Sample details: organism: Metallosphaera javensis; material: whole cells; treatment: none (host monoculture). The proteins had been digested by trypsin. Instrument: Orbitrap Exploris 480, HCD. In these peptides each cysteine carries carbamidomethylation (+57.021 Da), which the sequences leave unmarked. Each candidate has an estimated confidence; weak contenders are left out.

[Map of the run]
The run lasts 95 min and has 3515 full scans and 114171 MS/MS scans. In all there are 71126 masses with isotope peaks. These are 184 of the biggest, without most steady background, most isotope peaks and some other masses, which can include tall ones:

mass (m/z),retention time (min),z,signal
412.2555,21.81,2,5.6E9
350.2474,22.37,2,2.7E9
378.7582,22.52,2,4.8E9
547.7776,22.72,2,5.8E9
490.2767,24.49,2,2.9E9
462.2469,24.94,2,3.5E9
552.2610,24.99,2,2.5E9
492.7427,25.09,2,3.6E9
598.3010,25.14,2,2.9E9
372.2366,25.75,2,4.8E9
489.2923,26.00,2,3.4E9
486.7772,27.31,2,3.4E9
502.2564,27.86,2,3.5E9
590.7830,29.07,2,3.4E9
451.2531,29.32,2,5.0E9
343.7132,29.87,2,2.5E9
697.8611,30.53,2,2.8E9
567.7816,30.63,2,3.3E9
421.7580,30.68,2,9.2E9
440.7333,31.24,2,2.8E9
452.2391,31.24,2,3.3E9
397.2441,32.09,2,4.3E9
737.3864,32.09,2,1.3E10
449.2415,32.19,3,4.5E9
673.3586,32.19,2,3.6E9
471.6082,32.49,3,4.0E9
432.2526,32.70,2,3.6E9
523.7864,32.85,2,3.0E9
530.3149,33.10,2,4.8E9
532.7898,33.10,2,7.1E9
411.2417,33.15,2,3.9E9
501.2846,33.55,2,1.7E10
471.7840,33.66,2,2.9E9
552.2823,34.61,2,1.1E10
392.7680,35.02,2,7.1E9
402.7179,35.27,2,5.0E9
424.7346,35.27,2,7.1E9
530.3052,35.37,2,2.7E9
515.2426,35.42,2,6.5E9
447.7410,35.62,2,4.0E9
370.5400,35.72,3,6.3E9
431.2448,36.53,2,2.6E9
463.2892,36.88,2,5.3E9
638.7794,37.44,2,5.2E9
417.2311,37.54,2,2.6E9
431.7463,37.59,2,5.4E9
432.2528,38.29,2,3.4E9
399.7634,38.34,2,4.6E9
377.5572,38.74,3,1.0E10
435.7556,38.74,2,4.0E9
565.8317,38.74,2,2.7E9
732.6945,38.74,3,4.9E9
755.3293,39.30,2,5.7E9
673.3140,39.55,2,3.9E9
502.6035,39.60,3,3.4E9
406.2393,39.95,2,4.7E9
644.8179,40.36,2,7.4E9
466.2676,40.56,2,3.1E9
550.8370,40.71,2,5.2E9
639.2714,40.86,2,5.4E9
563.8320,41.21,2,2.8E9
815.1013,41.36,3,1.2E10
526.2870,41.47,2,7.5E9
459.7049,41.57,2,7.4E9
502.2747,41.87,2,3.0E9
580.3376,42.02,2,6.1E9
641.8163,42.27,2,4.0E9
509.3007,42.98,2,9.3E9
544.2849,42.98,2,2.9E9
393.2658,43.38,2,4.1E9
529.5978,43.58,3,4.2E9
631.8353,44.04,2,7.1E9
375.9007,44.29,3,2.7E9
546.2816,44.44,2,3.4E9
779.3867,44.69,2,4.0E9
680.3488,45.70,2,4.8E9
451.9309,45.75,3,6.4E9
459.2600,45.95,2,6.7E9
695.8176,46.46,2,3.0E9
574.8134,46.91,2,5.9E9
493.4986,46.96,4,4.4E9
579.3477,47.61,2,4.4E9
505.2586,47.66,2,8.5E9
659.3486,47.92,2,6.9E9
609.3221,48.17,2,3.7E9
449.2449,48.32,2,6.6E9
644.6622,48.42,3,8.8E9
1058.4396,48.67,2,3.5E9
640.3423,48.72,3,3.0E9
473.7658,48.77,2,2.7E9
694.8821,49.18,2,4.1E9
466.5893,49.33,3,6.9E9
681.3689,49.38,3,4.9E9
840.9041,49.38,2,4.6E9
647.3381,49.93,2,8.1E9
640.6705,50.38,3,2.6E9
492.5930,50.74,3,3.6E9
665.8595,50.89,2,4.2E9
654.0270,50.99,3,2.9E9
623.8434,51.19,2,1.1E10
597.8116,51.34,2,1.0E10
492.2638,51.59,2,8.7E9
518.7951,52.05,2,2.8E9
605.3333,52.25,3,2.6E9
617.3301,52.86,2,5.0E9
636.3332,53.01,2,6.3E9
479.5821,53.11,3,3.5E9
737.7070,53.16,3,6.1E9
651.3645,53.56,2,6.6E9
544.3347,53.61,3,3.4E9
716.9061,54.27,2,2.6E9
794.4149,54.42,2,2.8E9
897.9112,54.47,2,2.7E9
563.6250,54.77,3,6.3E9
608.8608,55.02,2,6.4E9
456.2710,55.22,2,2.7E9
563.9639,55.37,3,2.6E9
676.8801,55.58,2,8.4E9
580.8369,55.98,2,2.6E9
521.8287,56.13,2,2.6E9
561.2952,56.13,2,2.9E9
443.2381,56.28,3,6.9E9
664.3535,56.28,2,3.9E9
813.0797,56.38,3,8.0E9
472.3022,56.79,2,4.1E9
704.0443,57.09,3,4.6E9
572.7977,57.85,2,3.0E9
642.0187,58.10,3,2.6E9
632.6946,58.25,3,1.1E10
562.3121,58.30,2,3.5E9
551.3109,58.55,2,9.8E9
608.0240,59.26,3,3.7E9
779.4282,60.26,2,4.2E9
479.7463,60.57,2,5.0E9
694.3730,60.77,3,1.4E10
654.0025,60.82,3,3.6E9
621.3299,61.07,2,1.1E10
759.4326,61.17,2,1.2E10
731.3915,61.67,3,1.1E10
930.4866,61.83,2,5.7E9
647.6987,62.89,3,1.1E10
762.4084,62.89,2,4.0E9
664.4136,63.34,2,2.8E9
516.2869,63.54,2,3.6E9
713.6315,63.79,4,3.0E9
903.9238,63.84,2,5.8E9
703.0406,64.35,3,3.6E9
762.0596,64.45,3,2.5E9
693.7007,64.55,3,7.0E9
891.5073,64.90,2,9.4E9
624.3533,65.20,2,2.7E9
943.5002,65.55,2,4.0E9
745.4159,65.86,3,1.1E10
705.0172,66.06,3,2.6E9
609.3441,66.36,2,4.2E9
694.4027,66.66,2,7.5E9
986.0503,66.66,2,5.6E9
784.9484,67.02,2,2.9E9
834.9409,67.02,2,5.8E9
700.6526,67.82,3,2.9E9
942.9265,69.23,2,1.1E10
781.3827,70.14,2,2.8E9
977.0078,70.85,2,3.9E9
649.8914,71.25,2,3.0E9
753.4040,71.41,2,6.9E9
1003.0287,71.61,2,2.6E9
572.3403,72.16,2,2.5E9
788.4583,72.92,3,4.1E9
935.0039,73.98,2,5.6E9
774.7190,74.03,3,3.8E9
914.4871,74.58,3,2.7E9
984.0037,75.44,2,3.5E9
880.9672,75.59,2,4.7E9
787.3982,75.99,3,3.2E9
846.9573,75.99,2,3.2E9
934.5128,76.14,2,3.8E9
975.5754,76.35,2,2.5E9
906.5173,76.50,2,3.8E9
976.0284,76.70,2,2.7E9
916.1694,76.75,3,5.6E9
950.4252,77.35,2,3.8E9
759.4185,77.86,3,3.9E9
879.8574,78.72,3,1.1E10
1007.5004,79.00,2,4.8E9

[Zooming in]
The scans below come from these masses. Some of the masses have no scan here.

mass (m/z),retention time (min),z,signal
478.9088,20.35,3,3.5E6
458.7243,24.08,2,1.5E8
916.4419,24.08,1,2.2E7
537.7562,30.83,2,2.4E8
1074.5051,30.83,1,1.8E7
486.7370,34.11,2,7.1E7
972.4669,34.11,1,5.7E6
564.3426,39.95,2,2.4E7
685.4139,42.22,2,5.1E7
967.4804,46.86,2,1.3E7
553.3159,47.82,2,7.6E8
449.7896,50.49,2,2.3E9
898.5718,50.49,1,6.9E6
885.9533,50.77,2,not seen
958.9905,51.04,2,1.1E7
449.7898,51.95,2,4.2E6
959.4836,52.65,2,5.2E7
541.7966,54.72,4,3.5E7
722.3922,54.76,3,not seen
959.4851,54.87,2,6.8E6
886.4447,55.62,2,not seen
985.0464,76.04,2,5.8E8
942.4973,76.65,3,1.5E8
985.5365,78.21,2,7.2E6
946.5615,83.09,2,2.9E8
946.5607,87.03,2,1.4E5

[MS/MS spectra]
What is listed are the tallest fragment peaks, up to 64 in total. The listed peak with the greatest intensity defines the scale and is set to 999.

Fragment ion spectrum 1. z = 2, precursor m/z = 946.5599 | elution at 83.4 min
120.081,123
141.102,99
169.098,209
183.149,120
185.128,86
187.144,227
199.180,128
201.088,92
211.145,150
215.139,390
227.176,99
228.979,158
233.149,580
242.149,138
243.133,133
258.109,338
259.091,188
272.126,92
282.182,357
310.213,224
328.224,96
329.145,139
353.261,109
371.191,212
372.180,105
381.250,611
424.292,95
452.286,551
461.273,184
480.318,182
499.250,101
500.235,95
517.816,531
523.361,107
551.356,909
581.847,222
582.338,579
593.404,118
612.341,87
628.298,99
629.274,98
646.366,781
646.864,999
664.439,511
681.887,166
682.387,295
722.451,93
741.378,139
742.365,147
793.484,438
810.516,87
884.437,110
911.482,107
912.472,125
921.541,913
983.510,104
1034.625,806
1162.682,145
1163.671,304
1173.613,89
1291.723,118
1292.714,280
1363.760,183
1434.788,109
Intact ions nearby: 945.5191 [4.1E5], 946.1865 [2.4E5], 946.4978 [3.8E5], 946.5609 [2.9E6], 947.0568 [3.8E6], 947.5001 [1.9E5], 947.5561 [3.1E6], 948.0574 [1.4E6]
Putative peptide: APIVAVLEQLQEAALITI
Posterior probability: 0.98
Fragment matches: a2 (141.102) | b2 (169.098) | internal PI-CO (183.149) | internal AL (185.128) | internal LI-CO (199.180) | internal EA (201.088) | internal PI (211.145) | y2-H2O (215.139) | internal LI (227.176) | y2 (233.149) | internal QL (242.149) | internal LE (243.133) | internal EQ (258.109) | internal EAA (272.126) | b3 (282.182) | internal PIV (310.213) | y3-H2O (328.224) | internal QEA (329.145) | internal LEQ (371.191) | b4 (381.250) | a5 (424.292) | b5 (452.286) | internal PIVAV (480.318) | internal EQLQ (499.250) | a6 (523.361) | b6 (551.356) | internal PIVAVL (593.404) | b7 (664.439) | b8 (793.484) | b9 (921.541) | b10 (1034.625) | b11 (1162.682) | b12 (1291.723)

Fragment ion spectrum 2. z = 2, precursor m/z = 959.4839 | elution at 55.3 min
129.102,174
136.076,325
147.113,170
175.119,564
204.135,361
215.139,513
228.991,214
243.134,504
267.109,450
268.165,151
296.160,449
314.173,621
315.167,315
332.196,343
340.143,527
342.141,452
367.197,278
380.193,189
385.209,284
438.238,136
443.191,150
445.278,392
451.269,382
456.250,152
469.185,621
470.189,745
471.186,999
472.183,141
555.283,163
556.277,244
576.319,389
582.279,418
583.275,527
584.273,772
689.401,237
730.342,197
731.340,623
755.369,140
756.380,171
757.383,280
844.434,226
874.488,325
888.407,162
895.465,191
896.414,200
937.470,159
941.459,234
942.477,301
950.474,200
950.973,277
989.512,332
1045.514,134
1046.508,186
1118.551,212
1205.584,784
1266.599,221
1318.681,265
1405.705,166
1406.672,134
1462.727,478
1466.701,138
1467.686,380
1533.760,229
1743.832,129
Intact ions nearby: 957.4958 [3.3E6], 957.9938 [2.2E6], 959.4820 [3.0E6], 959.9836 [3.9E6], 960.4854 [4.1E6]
Putative peptide: ELAAAGSISEN(deam)GQLMIQGK
Posterior probability: 0.99
Fragment matches: y1-H2O (129.102) | y1 (147.113) | y2 (204.135) | a2 (215.139) | b2 (243.134) | b3-H2O (296.160) | b3 (314.173) | y3-NH3 (315.167) | y3 (332.196) | b4-H2O (367.197) | b4 (385.209) | b5-H2O (438.238) | y4 (445.278) | b5 (456.250) | y5 (576.319) | y6 (689.401) | y8 (874.488) | parent-H2O++ (950.474) | parent-NH3++ (950.973) | y9 (989.512) | y10 (1118.551) | y11 (1205.584) | y12 (1318.681) | y13 (1405.705) | y14 (1462.727) | y15 (1533.760)

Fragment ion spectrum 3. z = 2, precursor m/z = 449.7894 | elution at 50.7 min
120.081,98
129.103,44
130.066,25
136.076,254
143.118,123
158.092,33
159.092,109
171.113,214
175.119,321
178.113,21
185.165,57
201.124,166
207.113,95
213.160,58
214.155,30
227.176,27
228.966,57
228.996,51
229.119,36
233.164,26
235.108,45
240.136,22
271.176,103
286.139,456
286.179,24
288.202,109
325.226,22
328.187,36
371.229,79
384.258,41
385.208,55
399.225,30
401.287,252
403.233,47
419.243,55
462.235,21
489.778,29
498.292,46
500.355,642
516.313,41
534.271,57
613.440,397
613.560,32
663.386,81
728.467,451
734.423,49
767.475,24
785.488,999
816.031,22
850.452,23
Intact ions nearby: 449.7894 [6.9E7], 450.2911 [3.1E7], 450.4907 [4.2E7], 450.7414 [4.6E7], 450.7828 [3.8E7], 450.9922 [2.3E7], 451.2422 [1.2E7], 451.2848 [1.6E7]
Putative peptide: LGDIVILR
Posterior probability: 0.99
Fragment matches: a2 (143.118) | y1-NH3 (158.092) | b2 (171.113) | y1 (175.119) | internal IV-CO (185.165) | internal DI-CO (201.124) | internal IV (213.160) | internal IL (227.176) | internal DI (229.119) | y2-NH3 (271.176) | b3 (286.139) | y2 (288.202) | internal DIV (328.187) | a4 (371.229) | y3-NH3 (384.258) | internal GDIV (385.208) | b4 (399.225) | y3 (401.287) | b5 (498.292) | y4 (500.355) | y5 (613.440) | y6 (728.467) | y7-H2O (767.475) | y7 (785.488)
Probably co-isolated: YAFLLDR/2 at m/z 449.24, with b2 (235.108) | y3 (403.233) | y4 (516.313) | y5 (663.386) | y6 (734.423)

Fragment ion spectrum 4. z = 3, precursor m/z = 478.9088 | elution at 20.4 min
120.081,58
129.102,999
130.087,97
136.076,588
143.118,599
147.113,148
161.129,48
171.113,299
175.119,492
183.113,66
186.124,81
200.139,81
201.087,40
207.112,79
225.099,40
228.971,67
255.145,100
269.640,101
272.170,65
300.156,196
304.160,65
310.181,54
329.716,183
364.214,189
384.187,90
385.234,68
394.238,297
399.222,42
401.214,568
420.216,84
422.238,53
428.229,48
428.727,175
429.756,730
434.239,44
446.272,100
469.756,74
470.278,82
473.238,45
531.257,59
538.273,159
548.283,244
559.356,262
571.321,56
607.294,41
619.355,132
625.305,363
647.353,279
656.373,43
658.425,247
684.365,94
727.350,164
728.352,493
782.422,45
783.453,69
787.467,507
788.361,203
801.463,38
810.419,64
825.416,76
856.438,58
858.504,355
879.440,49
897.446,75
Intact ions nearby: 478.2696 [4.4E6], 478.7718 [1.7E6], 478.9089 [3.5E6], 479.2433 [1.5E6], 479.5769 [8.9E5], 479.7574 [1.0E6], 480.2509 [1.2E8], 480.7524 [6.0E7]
Putative peptide: GK(me)SFNVYSHPER
Posterior probability: 0.85
Fragment matches: imm(F) (120.081) | imm(Y) (136.076) | y1 (175.119) | b2-NH3 (183.113) | b2 (200.139) | y4++ (269.640) | y2 (304.160) | y3-NH3 (384.187) | y3 (401.214) | b4 (434.239) | parent-NH3+++ (473.238) | b5-NH3 (531.257) | y4 (538.273) | b5 (548.283) | y5-H2O (607.294) | a6 (619.355) | y5 (625.305) | b6 (647.353) | a7 (782.422) | y6 (788.361) | b7 (810.419) | b8-H2O (879.440) | b8 (897.446)

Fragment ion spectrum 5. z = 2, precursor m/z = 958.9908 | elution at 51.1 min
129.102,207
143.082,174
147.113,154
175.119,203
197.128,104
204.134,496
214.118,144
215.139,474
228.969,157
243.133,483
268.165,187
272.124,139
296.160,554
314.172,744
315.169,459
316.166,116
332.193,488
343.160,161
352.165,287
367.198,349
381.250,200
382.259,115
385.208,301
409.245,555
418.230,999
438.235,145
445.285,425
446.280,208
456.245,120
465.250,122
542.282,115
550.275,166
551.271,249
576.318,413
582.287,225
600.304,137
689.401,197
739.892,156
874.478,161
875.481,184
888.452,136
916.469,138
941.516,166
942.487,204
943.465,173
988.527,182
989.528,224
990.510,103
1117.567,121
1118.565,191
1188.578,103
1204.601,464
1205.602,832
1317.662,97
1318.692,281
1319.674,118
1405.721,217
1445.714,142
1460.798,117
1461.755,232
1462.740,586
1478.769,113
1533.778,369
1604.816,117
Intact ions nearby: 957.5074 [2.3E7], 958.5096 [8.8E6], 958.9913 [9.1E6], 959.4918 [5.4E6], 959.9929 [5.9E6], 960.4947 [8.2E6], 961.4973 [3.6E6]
Against scan 2, the neutral mass is about 0.99 Da lighter. The peaks in common include scan 2's b4, b5, y1, y2, y3, y5, y6 and y8. Moved by the same mass: scan 2's y9 to 988.527, y10 to 1117.567, y11 to 1204.601, y14 to 1461.755.
Putative peptide: ELAAAGSISENGQLMIQGK
Posterior probability: 0.99
Fragment matches: y1-H2O (129.102) | internal AA (143.082) | y1 (147.113) | y2 (204.134) | internal AAA (214.118) | a2 (215.139) | b2 (243.133) | b3-H2O (296.160) | b3 (314.172) | y3-NH3 (315.169) | y3 (332.193) | b4-H2O (367.198) | b4 (385.208) | b5-H2O (438.235) | b5 (456.245) | y10-H2O++ (550.275) | y5 (576.318) | b7-H2O (582.287) | b7 (600.304) | y6 (689.401) | y8 (874.478) | y9 (988.527) | y9 isotope (989.528) | y10 (1117.567) | y11 (1204.601) | y14 (1461.755)

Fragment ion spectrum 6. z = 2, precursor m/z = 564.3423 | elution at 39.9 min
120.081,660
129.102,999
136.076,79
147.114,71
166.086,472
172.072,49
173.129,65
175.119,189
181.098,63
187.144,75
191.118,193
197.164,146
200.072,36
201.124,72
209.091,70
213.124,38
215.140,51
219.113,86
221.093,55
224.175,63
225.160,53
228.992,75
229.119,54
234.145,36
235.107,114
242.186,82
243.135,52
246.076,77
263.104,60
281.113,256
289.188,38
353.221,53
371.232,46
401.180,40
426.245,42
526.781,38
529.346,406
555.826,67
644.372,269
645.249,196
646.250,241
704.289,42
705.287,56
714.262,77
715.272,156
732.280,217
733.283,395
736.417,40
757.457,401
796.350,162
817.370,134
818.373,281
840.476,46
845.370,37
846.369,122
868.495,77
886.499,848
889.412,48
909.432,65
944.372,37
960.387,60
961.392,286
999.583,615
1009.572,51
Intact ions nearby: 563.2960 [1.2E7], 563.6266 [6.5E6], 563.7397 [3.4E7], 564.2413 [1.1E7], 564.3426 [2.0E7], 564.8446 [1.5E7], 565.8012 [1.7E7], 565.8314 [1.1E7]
Putative peptide: KLELDGALIR
Posterior probability: 0.99
Fragment matches: y1 (175.119) | b2-H2O (224.175) | b2-NH3 (225.160) | b2 (242.186) | b3-H2O (353.221) | b3 (371.232) | y5 (529.346) | parent-NH3++ (555.826) | y6 (644.372) | y7 (757.457) | b8 (840.476) | y8-H2O (868.495) | y8 (886.499) | y9 (999.583)

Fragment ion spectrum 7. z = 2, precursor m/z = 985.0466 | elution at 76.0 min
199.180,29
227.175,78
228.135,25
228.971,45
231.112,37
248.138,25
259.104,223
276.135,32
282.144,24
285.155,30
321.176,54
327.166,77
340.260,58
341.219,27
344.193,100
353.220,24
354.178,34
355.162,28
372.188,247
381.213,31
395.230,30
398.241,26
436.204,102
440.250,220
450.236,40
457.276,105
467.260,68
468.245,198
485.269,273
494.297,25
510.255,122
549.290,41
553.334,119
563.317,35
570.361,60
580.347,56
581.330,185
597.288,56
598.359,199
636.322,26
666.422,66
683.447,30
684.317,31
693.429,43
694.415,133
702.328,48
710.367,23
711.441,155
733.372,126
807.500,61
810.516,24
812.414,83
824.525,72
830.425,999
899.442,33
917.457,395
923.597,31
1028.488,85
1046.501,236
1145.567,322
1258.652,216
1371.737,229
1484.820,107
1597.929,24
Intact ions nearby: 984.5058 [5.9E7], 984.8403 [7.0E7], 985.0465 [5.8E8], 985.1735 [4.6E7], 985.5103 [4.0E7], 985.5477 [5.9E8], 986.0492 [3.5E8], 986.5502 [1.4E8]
Putative peptide: SGNLLILLVESPPSIDSSK
Posterior probability: 0.99
Fragment matches: internal LL-CO (199.180) | internal LL (227.175) | internal NL (228.135) | a3 (231.112) | b3 (259.104) | internal SPP (282.144) | internal GNL (285.155) | y3 (321.176) | internal LLI (340.260) | internal NLL (341.219) | a4 (344.193) | b4-H2O (354.178) | b4-NH3 (355.162) | b4 (372.188) | internal PPSI (395.230) | internal GNLL (398.241) | y4 (436.204) | a5 (457.276) | b5-H2O (467.260) | b5-NH3 (468.245) | b5 (485.269) | internal PPSID (510.255) | y5 (549.290) | a6 (570.361) | b6-H2O (580.347) | b6-NH3 (581.330) | internal PPSIDS (597.288) | b6 (598.359) | y6 (636.322) | a7 (683.447) | b7-H2O (693.429) | b7-NH3 (694.415) | b7 (711.441) | y7 (733.372) | b8-NH3 (807.500) | y8-H2O (812.414) | b8 (824.525) | y8 (830.425) | y9-H2O (899.442) | y9 (917.457) | b9 (923.597) | y10-H2O (1028.488) | y10 (1046.501) | y11 (1145.567) | y12 (1258.652) | y13 (1371.737) | y14 (1484.820)

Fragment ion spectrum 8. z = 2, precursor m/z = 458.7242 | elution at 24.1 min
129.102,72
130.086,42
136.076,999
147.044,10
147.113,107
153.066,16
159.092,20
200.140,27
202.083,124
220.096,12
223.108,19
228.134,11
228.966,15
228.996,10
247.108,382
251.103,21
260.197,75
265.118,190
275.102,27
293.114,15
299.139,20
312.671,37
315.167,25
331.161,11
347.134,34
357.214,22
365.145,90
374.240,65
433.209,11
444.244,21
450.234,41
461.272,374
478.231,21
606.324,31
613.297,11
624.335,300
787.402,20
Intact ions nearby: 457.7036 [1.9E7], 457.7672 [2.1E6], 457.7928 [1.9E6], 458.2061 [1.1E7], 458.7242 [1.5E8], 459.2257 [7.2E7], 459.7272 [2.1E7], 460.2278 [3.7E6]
Putative peptide: EYYSNIK
Posterior probability: 0.99
Fragment matches: y1-H2O (129.102) | y1-NH3 (130.086) | imm(Y) (136.076) | y1 (147.113) | internal NI-CO (200.140) | internal SN (202.083) | internal YS-CO (223.108) | internal NI (228.134) | internal YS (251.103) | y2 (260.197) | a2 (265.118) | b2-H2O (275.102) | b2 (293.114) | y5++ (312.671) | internal SNI (315.167) | internal YSN-H2O (347.134) | y3-NH3 (357.214) | internal YSN (365.145) | y3 (374.240) | y4-NH3 (444.244) | y4 (461.272) | internal YSNI (478.231) | y5-H2O (606.324) | y5 (624.335) | y6 (787.402)

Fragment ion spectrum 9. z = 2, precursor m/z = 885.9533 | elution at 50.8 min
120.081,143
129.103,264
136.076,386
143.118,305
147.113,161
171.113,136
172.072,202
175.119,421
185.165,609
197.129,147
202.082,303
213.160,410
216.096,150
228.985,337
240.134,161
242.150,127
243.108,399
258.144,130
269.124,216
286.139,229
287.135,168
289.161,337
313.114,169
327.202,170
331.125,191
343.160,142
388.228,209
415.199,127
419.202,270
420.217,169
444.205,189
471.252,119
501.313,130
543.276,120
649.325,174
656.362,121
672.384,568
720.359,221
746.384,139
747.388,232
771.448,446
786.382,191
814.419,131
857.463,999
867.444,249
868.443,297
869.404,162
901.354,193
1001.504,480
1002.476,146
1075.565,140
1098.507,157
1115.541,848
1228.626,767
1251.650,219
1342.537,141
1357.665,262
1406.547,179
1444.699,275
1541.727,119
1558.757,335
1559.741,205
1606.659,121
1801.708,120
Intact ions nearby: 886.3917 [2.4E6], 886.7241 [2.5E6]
Putative peptide: IVNSELNDDVGNLVNR
Posterior probability: 0.99
Fragment matches: internal GN (172.072) | y1 (175.119) | a2 (185.165) | internal NS (202.082) | b2 (213.160) | y2 (289.161) | internal NSE-H2O (313.114) | b3 (327.202) | internal NSE (331.125) | internal LND (343.160) | y3 (388.228) | internal NSEL (444.205) | y4 (501.313) | b5 (543.276) | b6 (656.362) | y6 (672.384) | y7 (771.448) | y9 (1001.504) | y10-NH3 (1098.507) | y10 (1115.541) | y11 (1228.626) | y12 (1357.665) | y13 (1444.699) | y14-NH3 (1541.727) | y14 (1558.757)

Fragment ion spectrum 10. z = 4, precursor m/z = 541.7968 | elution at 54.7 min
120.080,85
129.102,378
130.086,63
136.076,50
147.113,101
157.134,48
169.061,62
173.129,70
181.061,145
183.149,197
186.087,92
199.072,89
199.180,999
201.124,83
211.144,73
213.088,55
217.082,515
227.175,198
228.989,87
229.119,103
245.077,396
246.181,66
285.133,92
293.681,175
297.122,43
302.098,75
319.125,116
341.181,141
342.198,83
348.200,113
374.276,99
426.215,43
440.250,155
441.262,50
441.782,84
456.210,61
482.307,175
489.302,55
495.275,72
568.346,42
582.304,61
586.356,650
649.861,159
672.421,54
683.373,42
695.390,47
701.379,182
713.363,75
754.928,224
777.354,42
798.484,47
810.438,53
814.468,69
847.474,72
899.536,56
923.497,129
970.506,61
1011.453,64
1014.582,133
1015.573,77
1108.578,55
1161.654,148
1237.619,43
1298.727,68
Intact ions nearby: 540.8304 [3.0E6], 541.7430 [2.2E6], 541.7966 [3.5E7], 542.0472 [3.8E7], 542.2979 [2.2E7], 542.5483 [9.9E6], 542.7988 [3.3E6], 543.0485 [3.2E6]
Putative peptide: LIDEGQPIHFSLIDPDKVK
Posterior probability: 0.99
Fragment matches: imm(F) (120.080) | y1-H2O (129.102) | y1-NH3 (130.086) | y1 (147.113) | internal SL-CO (173.129) | internal PI-CO (183.149) | internal GQ (186.087) | a2 (199.180) | internal SL (201.124) | internal PI (211.144) | internal DP (213.088) | internal DE-CO (217.082) | b2 (227.175) | internal ID (229.119) | internal DE (245.077) | y2 (246.181) | internal HF (285.133) | y5++ (293.681) | internal DEG (302.098) | internal PDK (341.181) | b3 (342.198) | internal PIH (348.200) | y3 (374.276) | internal PDKV (440.250) | internal DPDK (456.210) | y4 (489.302) | internal PIHF (495.275) | y5-H2O (568.346) | internal PIHFS (582.304) | y5 (586.356) | y11++ (649.861) | y6-H2O (683.373) | internal PIHFSL (695.390) | y6 (701.379) | y13++ (754.928) | y14-NH3++ (810.438) | y7 (814.468) | y15++ (847.474) | y9 (1014.582) | y10 (1161.654) | b11 (1237.619)

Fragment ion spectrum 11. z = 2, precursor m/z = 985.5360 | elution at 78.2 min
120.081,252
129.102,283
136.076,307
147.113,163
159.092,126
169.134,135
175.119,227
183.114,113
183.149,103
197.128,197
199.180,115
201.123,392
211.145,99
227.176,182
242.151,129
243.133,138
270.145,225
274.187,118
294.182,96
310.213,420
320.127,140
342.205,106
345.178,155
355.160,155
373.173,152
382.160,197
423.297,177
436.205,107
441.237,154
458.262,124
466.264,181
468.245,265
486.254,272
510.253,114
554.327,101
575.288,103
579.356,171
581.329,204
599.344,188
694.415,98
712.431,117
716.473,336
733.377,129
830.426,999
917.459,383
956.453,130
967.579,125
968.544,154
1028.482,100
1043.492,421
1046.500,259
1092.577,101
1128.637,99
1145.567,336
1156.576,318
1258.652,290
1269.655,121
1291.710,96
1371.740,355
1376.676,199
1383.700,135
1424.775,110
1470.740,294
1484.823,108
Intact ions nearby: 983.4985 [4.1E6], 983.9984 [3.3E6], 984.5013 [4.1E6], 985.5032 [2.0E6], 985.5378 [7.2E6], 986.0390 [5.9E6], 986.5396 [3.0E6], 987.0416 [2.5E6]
Against scan 7, this peptide measures about 0.98 Da heavier. Recurring here: scan 7's y7, y8, y9, y10, y11, y12, y13 and y14. Shifted by that mass: that scan's b4 to 373.173, b5 to 486.254, b6 to 599.344, b7 to 712.431.
Putative peptide: SGN(deam)LLILLVESPPSIDSSK
Posterior probability: 0.95
Fragment matches: y1-H2O (129.102) | y1 (147.113) | internal N(deam)LL (342.205) | a4 (345.178) | b4-H2O (355.160) | b4 (373.173) | y4 (436.205) | a5 (458.262) | b5-H2O (468.245) | b5 (486.254) | internal PPSID (510.253) | b6-H2O (581.329) | b6 (599.344) | b7-H2O (694.415) | b7 (712.431) | y7 (733.377) | y8 (830.426) | y9 (917.459) | y10-H2O (1028.482) | y10 (1046.500) | y11 (1145.567) | y12 (1258.652) | y13 (1371.740) | y14 (1484.823)

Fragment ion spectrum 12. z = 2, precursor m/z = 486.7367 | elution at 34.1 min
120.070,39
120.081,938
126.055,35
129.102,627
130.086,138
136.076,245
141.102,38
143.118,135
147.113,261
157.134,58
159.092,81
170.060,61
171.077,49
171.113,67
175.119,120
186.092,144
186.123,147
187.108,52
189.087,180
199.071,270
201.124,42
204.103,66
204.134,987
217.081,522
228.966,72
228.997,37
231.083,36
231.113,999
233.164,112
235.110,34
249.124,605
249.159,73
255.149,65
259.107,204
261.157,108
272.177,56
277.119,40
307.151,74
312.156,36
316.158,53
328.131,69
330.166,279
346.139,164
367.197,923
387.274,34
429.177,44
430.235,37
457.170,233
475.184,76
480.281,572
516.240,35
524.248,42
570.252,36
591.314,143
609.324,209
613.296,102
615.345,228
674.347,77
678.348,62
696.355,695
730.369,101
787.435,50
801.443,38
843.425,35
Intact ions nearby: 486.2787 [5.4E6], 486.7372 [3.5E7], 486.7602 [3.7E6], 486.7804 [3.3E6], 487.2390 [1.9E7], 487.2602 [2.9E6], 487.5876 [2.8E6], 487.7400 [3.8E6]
Putative peptide: EFSELYGK
Posterior probability: 0.99
Fragment matches: imm(F) (120.081) | y1-H2O (129.102) | y1-NH3 (130.086) | imm(Y) (136.076) | y1 (147.113) | y2-H2O (186.123) | y2-NH3 (187.108) | internal SE-CO (189.087) | internal SE-H2O (199.071) | y2 (204.134) | internal SE (217.081) | internal FS (235.110) | a2 (249.124) | b2-H2O (259.107) | b2 (277.119) | internal SEL-H2O (312.156) | internal SEL (330.166) | b3-H2O (346.139) | y3 (367.197) | b4-H2O (475.184) | y4 (480.281) | y5-H2O (591.314) | y5 (609.324) | y6-H2O (678.348) | y6 (696.355) | y7 (843.425)

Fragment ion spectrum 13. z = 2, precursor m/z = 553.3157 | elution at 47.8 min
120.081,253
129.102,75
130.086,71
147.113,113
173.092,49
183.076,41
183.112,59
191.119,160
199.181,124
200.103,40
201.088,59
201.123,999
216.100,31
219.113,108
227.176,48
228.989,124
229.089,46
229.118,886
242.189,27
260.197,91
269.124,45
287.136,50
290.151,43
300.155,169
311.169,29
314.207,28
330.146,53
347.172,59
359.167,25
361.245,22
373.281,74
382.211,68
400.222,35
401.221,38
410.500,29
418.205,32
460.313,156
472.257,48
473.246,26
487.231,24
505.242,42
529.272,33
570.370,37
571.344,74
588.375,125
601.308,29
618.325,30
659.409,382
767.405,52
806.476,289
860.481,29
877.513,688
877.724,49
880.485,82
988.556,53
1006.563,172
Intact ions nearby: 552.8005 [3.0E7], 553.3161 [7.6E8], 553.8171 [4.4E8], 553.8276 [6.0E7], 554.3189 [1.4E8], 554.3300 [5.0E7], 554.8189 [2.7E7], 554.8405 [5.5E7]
Putative peptide: VEAFAQSLLK
Posterior probability: 0.99
Fragment matches: imm(F) (120.081) | y1-H2O (129.102) | y1-NH3 (130.086) | y1 (147.113) | internal EA-CO (173.092) | internal EA-H2O (183.076) | internal AF-CO (191.119) | internal LL-CO (199.181) | internal AQ (200.103) | internal EA (201.088) | a2 (201.123) | internal QS (216.100) | internal AF (219.113) | internal LL (227.176) | b2 (229.118) | y2 (260.197) | internal AQS-H2O (269.124) | internal AQS (287.136) | internal AFA (290.151) | b3 (300.155) | internal SLL (314.207) | internal FAQ (347.172) | y3 (373.281) | internal AQSL (400.222) | internal AFAQ (418.205) | y4 (460.313) | y5-NH3 (571.344) | y5 (588.375) | y6 (659.409) | y7 (806.476) | y8-NH3 (860.481) | y8 (877.513) | y9 (1006.563)

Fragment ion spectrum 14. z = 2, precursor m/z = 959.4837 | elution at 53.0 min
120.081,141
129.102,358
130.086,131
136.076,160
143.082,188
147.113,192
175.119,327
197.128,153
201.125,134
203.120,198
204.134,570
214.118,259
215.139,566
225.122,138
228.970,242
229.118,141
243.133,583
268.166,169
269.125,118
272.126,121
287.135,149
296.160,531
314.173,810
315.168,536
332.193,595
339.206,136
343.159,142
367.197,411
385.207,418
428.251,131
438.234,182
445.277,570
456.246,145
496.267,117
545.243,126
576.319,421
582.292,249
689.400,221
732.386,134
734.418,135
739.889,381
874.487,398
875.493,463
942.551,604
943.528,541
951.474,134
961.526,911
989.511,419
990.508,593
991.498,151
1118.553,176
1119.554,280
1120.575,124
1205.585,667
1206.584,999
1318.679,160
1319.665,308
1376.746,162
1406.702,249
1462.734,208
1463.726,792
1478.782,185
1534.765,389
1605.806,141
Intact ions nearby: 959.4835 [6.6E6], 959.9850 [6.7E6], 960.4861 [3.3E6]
The same precursor as scan 2, but 2 min earlier. The peaks in common include that scan's y5, y6, y8, y9, y10, y11, y12 and y14.
Putative peptide: ELAAAGSISEN(deam)GQLMIQGK
Posterior probability: 0.99
Fragment matches: y1-H2O (129.102) | y1-NH3 (130.086) | internal AA (143.082) | y1 (147.113) | internal SI (201.125) | y2 (204.134) | internal AAA (214.118) | a2 (215.139) | b2-H2O (225.122) | b2 (243.133) | internal AAGS (287.135) | b3-H2O (296.160) | b3 (314.173) | y3-NH3 (315.168) | y3 (332.193) | b4-H2O (367.197) | b4 (385.207) | y4-NH3 (428.251) | b5-H2O (438.234) | y4 (445.277) | b5 (456.246) | y5 (576.319) | b7-H2O (582.292) | y6 (689.400) | y8 (874.487) | y9 (989.511) | y10 (1118.553) | y11 (1205.585) | y12 (1318.679) | y14 (1462.734)

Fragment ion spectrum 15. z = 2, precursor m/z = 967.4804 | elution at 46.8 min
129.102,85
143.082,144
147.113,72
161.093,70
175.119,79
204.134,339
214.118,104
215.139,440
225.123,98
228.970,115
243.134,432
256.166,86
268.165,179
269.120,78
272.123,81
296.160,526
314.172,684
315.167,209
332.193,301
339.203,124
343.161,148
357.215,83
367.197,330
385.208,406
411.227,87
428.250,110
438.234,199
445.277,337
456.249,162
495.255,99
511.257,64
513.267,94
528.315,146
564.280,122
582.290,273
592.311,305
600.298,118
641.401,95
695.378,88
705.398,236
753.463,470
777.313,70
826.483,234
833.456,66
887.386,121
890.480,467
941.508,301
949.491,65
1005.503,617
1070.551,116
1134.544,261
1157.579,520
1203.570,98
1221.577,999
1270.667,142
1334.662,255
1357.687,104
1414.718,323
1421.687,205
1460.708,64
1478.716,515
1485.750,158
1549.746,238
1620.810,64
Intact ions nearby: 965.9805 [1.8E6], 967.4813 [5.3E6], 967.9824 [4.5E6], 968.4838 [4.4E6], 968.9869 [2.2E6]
Compared with scan 2, this peptide measures about 15.99 Da heavier. Recurring here: that scan's b2, b3, b4, b5, y1, y2, y3 and y4. Moved by the same mass: that scan's y5 to 592.311, y6 to 705.398, y8 to 890.480, y9 to 1005.503, y10 to 1134.544.
Putative peptide: ELAAAGSISEN(deam)GQLM(ox)IQGK
Posterior probability: 0.99
Fragment matches: y1-H2O (129.102) | internal AA (143.082) | y1 (147.113) | y2 (204.134) | internal AAA (214.118) | a2 (215.139) | b2-H2O (225.123) | b2 (243.134) | internal LAA (256.166) | b3-H2O (296.160) | b3 (314.172) | y3-NH3 (315.167) | y3 (332.193) | a4 (357.215) | b4-H2O (367.197) | b4 (385.208) | y4-NH3 (428.250) | b5-H2O (438.234) | y4 (445.277) | b5 (456.249) | b6-H2O (495.255) | b6 (513.267) | y5-CH4SO (528.315) | b7-H2O (582.290) | y5 (592.311) | b7 (600.298) | y6-CH4SO (641.401) | b8-H2O (695.378) | y6 (705.398) | y8-CH4SO (826.483) | y7 (833.456) | y8 (890.480) | y9-CH4SO (941.508) | y9 (1005.503) | y10-CH4SO (1070.551) | y10 (1134.544) | y11-CH4SO (1157.579) | y11-H2O (1203.570) | y11 (1221.577) | y12-CH4SO (1270.667) | y12 (1334.662) | y14-CH4SO (1414.718) | y13 (1421.687) | y14-H2O (1460.708) | y14 (1478.716) | y15-CH4SO (1485.750) | y15 (1549.746)

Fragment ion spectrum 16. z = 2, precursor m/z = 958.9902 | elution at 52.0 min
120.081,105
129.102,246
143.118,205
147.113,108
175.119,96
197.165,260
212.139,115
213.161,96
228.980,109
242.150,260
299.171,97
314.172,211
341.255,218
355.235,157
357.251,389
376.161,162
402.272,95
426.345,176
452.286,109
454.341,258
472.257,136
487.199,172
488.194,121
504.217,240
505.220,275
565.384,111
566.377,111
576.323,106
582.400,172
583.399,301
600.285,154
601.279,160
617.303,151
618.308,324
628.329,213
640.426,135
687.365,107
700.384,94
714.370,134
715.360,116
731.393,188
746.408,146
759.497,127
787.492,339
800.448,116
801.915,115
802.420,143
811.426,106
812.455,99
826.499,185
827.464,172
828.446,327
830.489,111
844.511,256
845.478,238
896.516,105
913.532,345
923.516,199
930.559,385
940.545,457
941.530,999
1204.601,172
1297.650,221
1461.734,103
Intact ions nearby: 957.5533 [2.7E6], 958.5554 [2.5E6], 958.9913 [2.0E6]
The same precursor as scan 5. Recurring here: that scan's b3, y1, y5, y11 and y14.
Putative peptide: ELAAAGSISENGQLMIQGK
Posterior probability: 0.90
Fragment matches: y1-H2O (129.102) | y1 (147.113) | b3 (314.172) | y5 (576.323) | y7-NH3 (800.448) | y16++ (802.420) | y11 (1204.601) | y14 (1461.734)

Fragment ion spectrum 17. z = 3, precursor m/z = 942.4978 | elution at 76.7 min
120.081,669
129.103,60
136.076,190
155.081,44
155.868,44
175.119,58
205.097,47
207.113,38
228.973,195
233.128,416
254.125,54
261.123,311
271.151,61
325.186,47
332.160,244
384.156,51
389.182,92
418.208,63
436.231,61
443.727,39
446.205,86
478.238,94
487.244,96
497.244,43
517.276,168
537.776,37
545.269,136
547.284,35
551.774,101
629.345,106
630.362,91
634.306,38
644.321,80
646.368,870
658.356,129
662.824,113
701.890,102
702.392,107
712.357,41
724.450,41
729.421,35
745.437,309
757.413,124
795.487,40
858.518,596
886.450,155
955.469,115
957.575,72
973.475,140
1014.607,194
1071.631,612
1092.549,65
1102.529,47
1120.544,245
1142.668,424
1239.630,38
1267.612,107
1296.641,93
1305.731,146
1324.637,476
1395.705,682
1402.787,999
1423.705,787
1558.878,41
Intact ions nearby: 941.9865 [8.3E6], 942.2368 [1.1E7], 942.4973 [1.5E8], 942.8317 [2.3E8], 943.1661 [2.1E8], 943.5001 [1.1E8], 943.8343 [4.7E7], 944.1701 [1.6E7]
Putative peptide: NRPEFLESFFGVPYAGGVLVPINFR
Posterior probability: 0.99
Fragment matches: imm(F) (120.081) | imm(Y) (136.076) | y1 (175.119) | internal FG (205.097) | internal PY-CO (233.128) | b2-NH3 (254.125) | internal PY (261.123) | b2 (271.151) | internal PIN (325.186) | internal PYA (332.160) | internal PYAG (389.182) | y3 (436.231) | b7++ (443.727) | internal PYAGG (446.205) | b8-H2O++ (478.238) | b8++ (487.244) | b4 (497.244) | internal PYAGGV (545.269) | b9-H2O++ (551.774) | y5-NH3 (629.345) | b10++ (634.306) | b5 (644.321) | y5 (646.368) | b11++ (662.824) | y13++ (701.890) | y13++ isotope (702.392) | b12++ (712.357) | y6 (745.437) | y7 (858.518) | b7 (886.450) | b8-H2O (955.469) | b8 (973.475) | y9 (1014.607) | y10 (1071.631) | a9 (1092.549) | b9-H2O (1102.529) | b9 (1120.544) | y11 (1142.668) | b10 (1267.612) | a11 (1296.641) | y12 (1305.731) | b11 (1324.637) | a12 (1395.705) | y13 (1402.787) | b12 (1423.705) | y15 (1558.878)

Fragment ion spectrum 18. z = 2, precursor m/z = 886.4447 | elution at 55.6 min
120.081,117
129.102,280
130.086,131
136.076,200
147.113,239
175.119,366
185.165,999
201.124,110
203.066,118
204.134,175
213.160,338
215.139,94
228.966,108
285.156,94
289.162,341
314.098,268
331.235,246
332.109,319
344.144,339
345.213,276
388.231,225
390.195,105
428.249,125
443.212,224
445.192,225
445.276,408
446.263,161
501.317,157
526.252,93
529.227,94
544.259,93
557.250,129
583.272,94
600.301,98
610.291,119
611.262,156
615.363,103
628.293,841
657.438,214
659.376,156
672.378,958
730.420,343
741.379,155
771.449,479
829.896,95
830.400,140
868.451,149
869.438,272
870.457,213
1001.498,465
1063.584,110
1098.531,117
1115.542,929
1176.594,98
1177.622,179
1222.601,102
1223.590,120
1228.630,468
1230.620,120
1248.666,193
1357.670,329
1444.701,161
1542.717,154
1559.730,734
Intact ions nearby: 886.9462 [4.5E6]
Against scan 9, this peptide measures about 0.98 Da heavier. Recurring here: that scan's y4, y6, y7, y9, y10, y11, y12 and y13. Moved by the same mass: that scan's b5 to 544.259, y14 to 1559.730.
Putative peptide: IVN(deam)SELNDDVGNLVNR
Posterior probability: 0.99
Fragment matches: y1 (175.119) | a2 (185.165) | internal N(deam)S (203.066) | b2 (213.160) | internal GNL (285.156) | y2 (289.162) | internal N(deam)SE-H2O (314.098) | internal N(deam)SE (332.109) | y3 (388.231) | internal N(deam)SEL (445.192) | y4 (501.317) | b5-H2O (526.252) | b5 (544.259) | y5 (615.363) | y6 (672.378) | y7 (771.449) | y15++ (829.896) | y15++ isotope (830.400) | y8-NH3 (869.438) | y9 (1001.498) | y10 (1115.542) | y11 (1228.630) | y12 (1357.670) | y13 (1444.701) | y14-NH3 (1542.717) | y14 (1559.730)

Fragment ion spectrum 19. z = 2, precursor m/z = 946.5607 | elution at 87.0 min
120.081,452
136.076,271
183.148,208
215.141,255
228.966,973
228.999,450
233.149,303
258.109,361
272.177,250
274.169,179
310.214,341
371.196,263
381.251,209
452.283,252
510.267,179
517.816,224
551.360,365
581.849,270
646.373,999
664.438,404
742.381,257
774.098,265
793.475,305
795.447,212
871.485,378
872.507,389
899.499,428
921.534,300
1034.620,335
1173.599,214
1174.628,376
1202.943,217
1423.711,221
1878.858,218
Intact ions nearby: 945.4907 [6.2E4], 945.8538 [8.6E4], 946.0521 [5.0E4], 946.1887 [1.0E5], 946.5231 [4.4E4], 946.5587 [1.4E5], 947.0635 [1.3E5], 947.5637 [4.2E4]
The same precursor as scan 1, but 4 min later. Shared peaks include that scan's b4, b5, b6, b7, b8, b9, b10 and y2.
Putative peptide: APIVAVLEQLQEAALITI
Posterior probability: 0.90
Fragment matches: y2-H2O (215.141) | y2 (233.149) | b4 (381.251) | b5 (452.283) | b6 (551.360) | b7 (664.438) | b8 (793.475) | b9 (921.534) | b10 (1034.620)

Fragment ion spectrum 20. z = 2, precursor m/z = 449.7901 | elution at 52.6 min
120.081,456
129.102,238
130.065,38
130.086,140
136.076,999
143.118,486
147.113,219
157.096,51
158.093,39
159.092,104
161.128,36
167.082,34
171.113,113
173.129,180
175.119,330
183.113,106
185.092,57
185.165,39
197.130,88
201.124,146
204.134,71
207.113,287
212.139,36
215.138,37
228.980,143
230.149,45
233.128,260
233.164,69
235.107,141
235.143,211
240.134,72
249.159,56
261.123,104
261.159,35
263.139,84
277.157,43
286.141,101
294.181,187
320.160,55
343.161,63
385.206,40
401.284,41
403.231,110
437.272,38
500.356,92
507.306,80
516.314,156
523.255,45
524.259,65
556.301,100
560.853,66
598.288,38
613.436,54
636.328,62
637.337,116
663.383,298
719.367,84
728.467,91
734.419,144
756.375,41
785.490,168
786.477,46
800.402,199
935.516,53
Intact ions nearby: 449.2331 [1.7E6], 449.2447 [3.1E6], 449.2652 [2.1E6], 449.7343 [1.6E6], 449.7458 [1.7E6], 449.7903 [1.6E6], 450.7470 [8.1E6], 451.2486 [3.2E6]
Same precursor as scan 3, but 2 min later. Recurring here: scan 3's b2, b3, y1, y3, y4, y5, y6 and y7.
Putative peptide: LGDIVILR
Posterior probability: 0.99
Fragment matches: a2 (143.118) | y1-NH3 (158.093) | b2 (171.113) | y1 (175.119) | b3 (286.141) | y3 (401.284) | y4 (500.356) | y5 (613.436) | y6 (728.467) | y7 (785.490)
Probably co-isolated: YAFLLDR/2 at m/z 449.24, with b2 (235.107) | y3 (403.231) | y4 (516.314) | y5 (663.383) | y6 (734.419)

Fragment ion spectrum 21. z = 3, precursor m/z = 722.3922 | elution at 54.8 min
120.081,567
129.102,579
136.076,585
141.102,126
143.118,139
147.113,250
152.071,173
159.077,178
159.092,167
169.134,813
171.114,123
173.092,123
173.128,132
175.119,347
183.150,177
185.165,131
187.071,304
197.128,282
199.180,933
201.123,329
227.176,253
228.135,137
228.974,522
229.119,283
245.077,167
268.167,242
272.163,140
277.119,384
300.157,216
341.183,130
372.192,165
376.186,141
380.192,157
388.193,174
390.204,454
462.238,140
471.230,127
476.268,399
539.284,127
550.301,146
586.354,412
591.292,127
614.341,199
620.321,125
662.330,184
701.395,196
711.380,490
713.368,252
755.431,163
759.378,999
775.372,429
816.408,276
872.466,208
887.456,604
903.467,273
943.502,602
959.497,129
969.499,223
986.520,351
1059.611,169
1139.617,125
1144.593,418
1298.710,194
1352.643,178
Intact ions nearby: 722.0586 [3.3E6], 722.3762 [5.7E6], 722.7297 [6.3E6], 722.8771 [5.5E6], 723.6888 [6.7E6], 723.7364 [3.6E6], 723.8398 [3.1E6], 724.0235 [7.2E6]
Putative peptide: LIDEGQPIHFSLIDPDKVK picked at isotope +1
Posterior probability: 0.65
Fragment matches: imm(F) (120.081) | y1-H2O (129.102) | y1 (147.113) | a2 (199.180) | b2 (227.176) | internal PDK (341.183) | y5 (586.354) | y6 (701.395) | b16-NH3++ (887.456) | y16-NH3++ (903.467) | y17++ (969.499) | y11 (1298.710)

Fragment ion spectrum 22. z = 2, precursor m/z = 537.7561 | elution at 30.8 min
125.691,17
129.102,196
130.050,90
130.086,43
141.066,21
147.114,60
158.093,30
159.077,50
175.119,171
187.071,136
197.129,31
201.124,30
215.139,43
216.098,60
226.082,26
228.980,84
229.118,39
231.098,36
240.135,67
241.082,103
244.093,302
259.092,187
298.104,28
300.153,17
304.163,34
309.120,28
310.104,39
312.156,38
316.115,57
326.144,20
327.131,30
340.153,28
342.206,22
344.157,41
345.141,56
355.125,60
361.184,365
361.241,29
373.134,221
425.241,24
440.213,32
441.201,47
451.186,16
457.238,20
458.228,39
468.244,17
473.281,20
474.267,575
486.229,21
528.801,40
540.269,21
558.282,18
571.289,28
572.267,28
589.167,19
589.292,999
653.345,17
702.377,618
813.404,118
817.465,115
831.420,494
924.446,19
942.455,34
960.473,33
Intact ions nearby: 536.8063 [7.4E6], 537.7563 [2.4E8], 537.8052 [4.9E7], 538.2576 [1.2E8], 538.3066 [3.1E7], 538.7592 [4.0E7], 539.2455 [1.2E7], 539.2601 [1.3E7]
Putative peptide: GGEEIDLGER
Posterior probability: 0.99
Fragment matches: y1-NH3 (158.093) | internal GE-CO (159.077) | y1 (175.119) | internal GE (187.071) | internal ID-CO (201.124) | a3 (216.098) | b3-H2O (226.082) | internal ID (229.118) | internal EE-CO (231.098) | internal EE-H2O (241.082) | b3 (244.093) | internal EE (259.092) | internal GEE-H2O (298.104) | internal LGE (300.153) | y2 (304.163) | internal GEE (316.115) | y3-NH3 (344.157) | a4 (345.141) | b4-H2O (355.125) | y3 (361.184) | b4 (373.134) | y4-NH3 (457.238) | y4 (474.267) | y5-H2O (571.289) | y5-NH3 (572.267) | y5 (589.292) | y6 (702.377) | y7-H2O (813.404) | y7 (831.420) | y8-H2O (942.455) | y8 (960.473)

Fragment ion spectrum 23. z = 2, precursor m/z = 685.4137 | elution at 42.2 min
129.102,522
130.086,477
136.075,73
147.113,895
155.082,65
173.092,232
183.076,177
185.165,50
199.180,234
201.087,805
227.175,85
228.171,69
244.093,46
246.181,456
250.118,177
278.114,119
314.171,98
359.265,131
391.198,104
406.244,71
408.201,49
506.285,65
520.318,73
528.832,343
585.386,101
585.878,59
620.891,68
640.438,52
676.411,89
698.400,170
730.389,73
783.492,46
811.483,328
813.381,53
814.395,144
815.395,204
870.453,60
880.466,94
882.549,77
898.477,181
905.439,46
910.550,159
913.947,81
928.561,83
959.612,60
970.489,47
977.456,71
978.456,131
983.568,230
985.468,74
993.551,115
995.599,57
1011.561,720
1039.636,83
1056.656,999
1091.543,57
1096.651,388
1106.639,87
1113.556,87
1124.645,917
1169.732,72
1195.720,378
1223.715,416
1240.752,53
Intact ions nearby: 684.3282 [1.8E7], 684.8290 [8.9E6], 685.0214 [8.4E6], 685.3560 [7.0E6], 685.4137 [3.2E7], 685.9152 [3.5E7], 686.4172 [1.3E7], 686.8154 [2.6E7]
Putative peptide: unassigned

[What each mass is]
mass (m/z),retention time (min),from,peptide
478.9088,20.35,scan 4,GK(me)SFNVYSHPER
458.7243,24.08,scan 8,EYYSNIK
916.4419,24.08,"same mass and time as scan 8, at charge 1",EYYSNIK
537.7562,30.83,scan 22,GGEEIDLGER
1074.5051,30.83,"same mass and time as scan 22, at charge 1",GGEEIDLGER
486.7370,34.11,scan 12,EFSELYGK
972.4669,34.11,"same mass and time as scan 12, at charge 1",EFSELYGK
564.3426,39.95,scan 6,KLELDGALIR
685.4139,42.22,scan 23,not assigned
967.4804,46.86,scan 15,ELAAAGSISEN(deam)GQLM(ox)IQGK
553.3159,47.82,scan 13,VEAFAQSLLK
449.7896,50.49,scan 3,LGDIVILR
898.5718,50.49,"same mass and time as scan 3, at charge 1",LGDIVILR
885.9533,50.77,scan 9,IVNSELNDDVGNLVNR
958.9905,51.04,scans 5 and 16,ELAAAGSISENGQLMIQGK
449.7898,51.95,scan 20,LGDIVILR
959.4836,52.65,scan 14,ELAAAGSISEN(deam)GQLMIQGK
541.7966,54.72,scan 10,LIDEGQPIHFSLIDPDKVK
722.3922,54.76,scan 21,LIDEGQPIHFSLIDPDKVK picked at isotope +1 (uncertain)
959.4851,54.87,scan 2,ELAAAGSISEN(deam)GQLMIQGK
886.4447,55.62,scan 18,IVN(deam)SELNDDVGNLVNR
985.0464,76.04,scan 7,SGNLLILLVESPPSIDSSK
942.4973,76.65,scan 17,NRPEFLESFFGVPYAGGVLVPINFR
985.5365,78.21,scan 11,SGN(deam)LLILLVESPPSIDSSK
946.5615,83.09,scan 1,APIVAVLEQLQEAALITI
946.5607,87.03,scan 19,APIVAVLEQLQEAALITI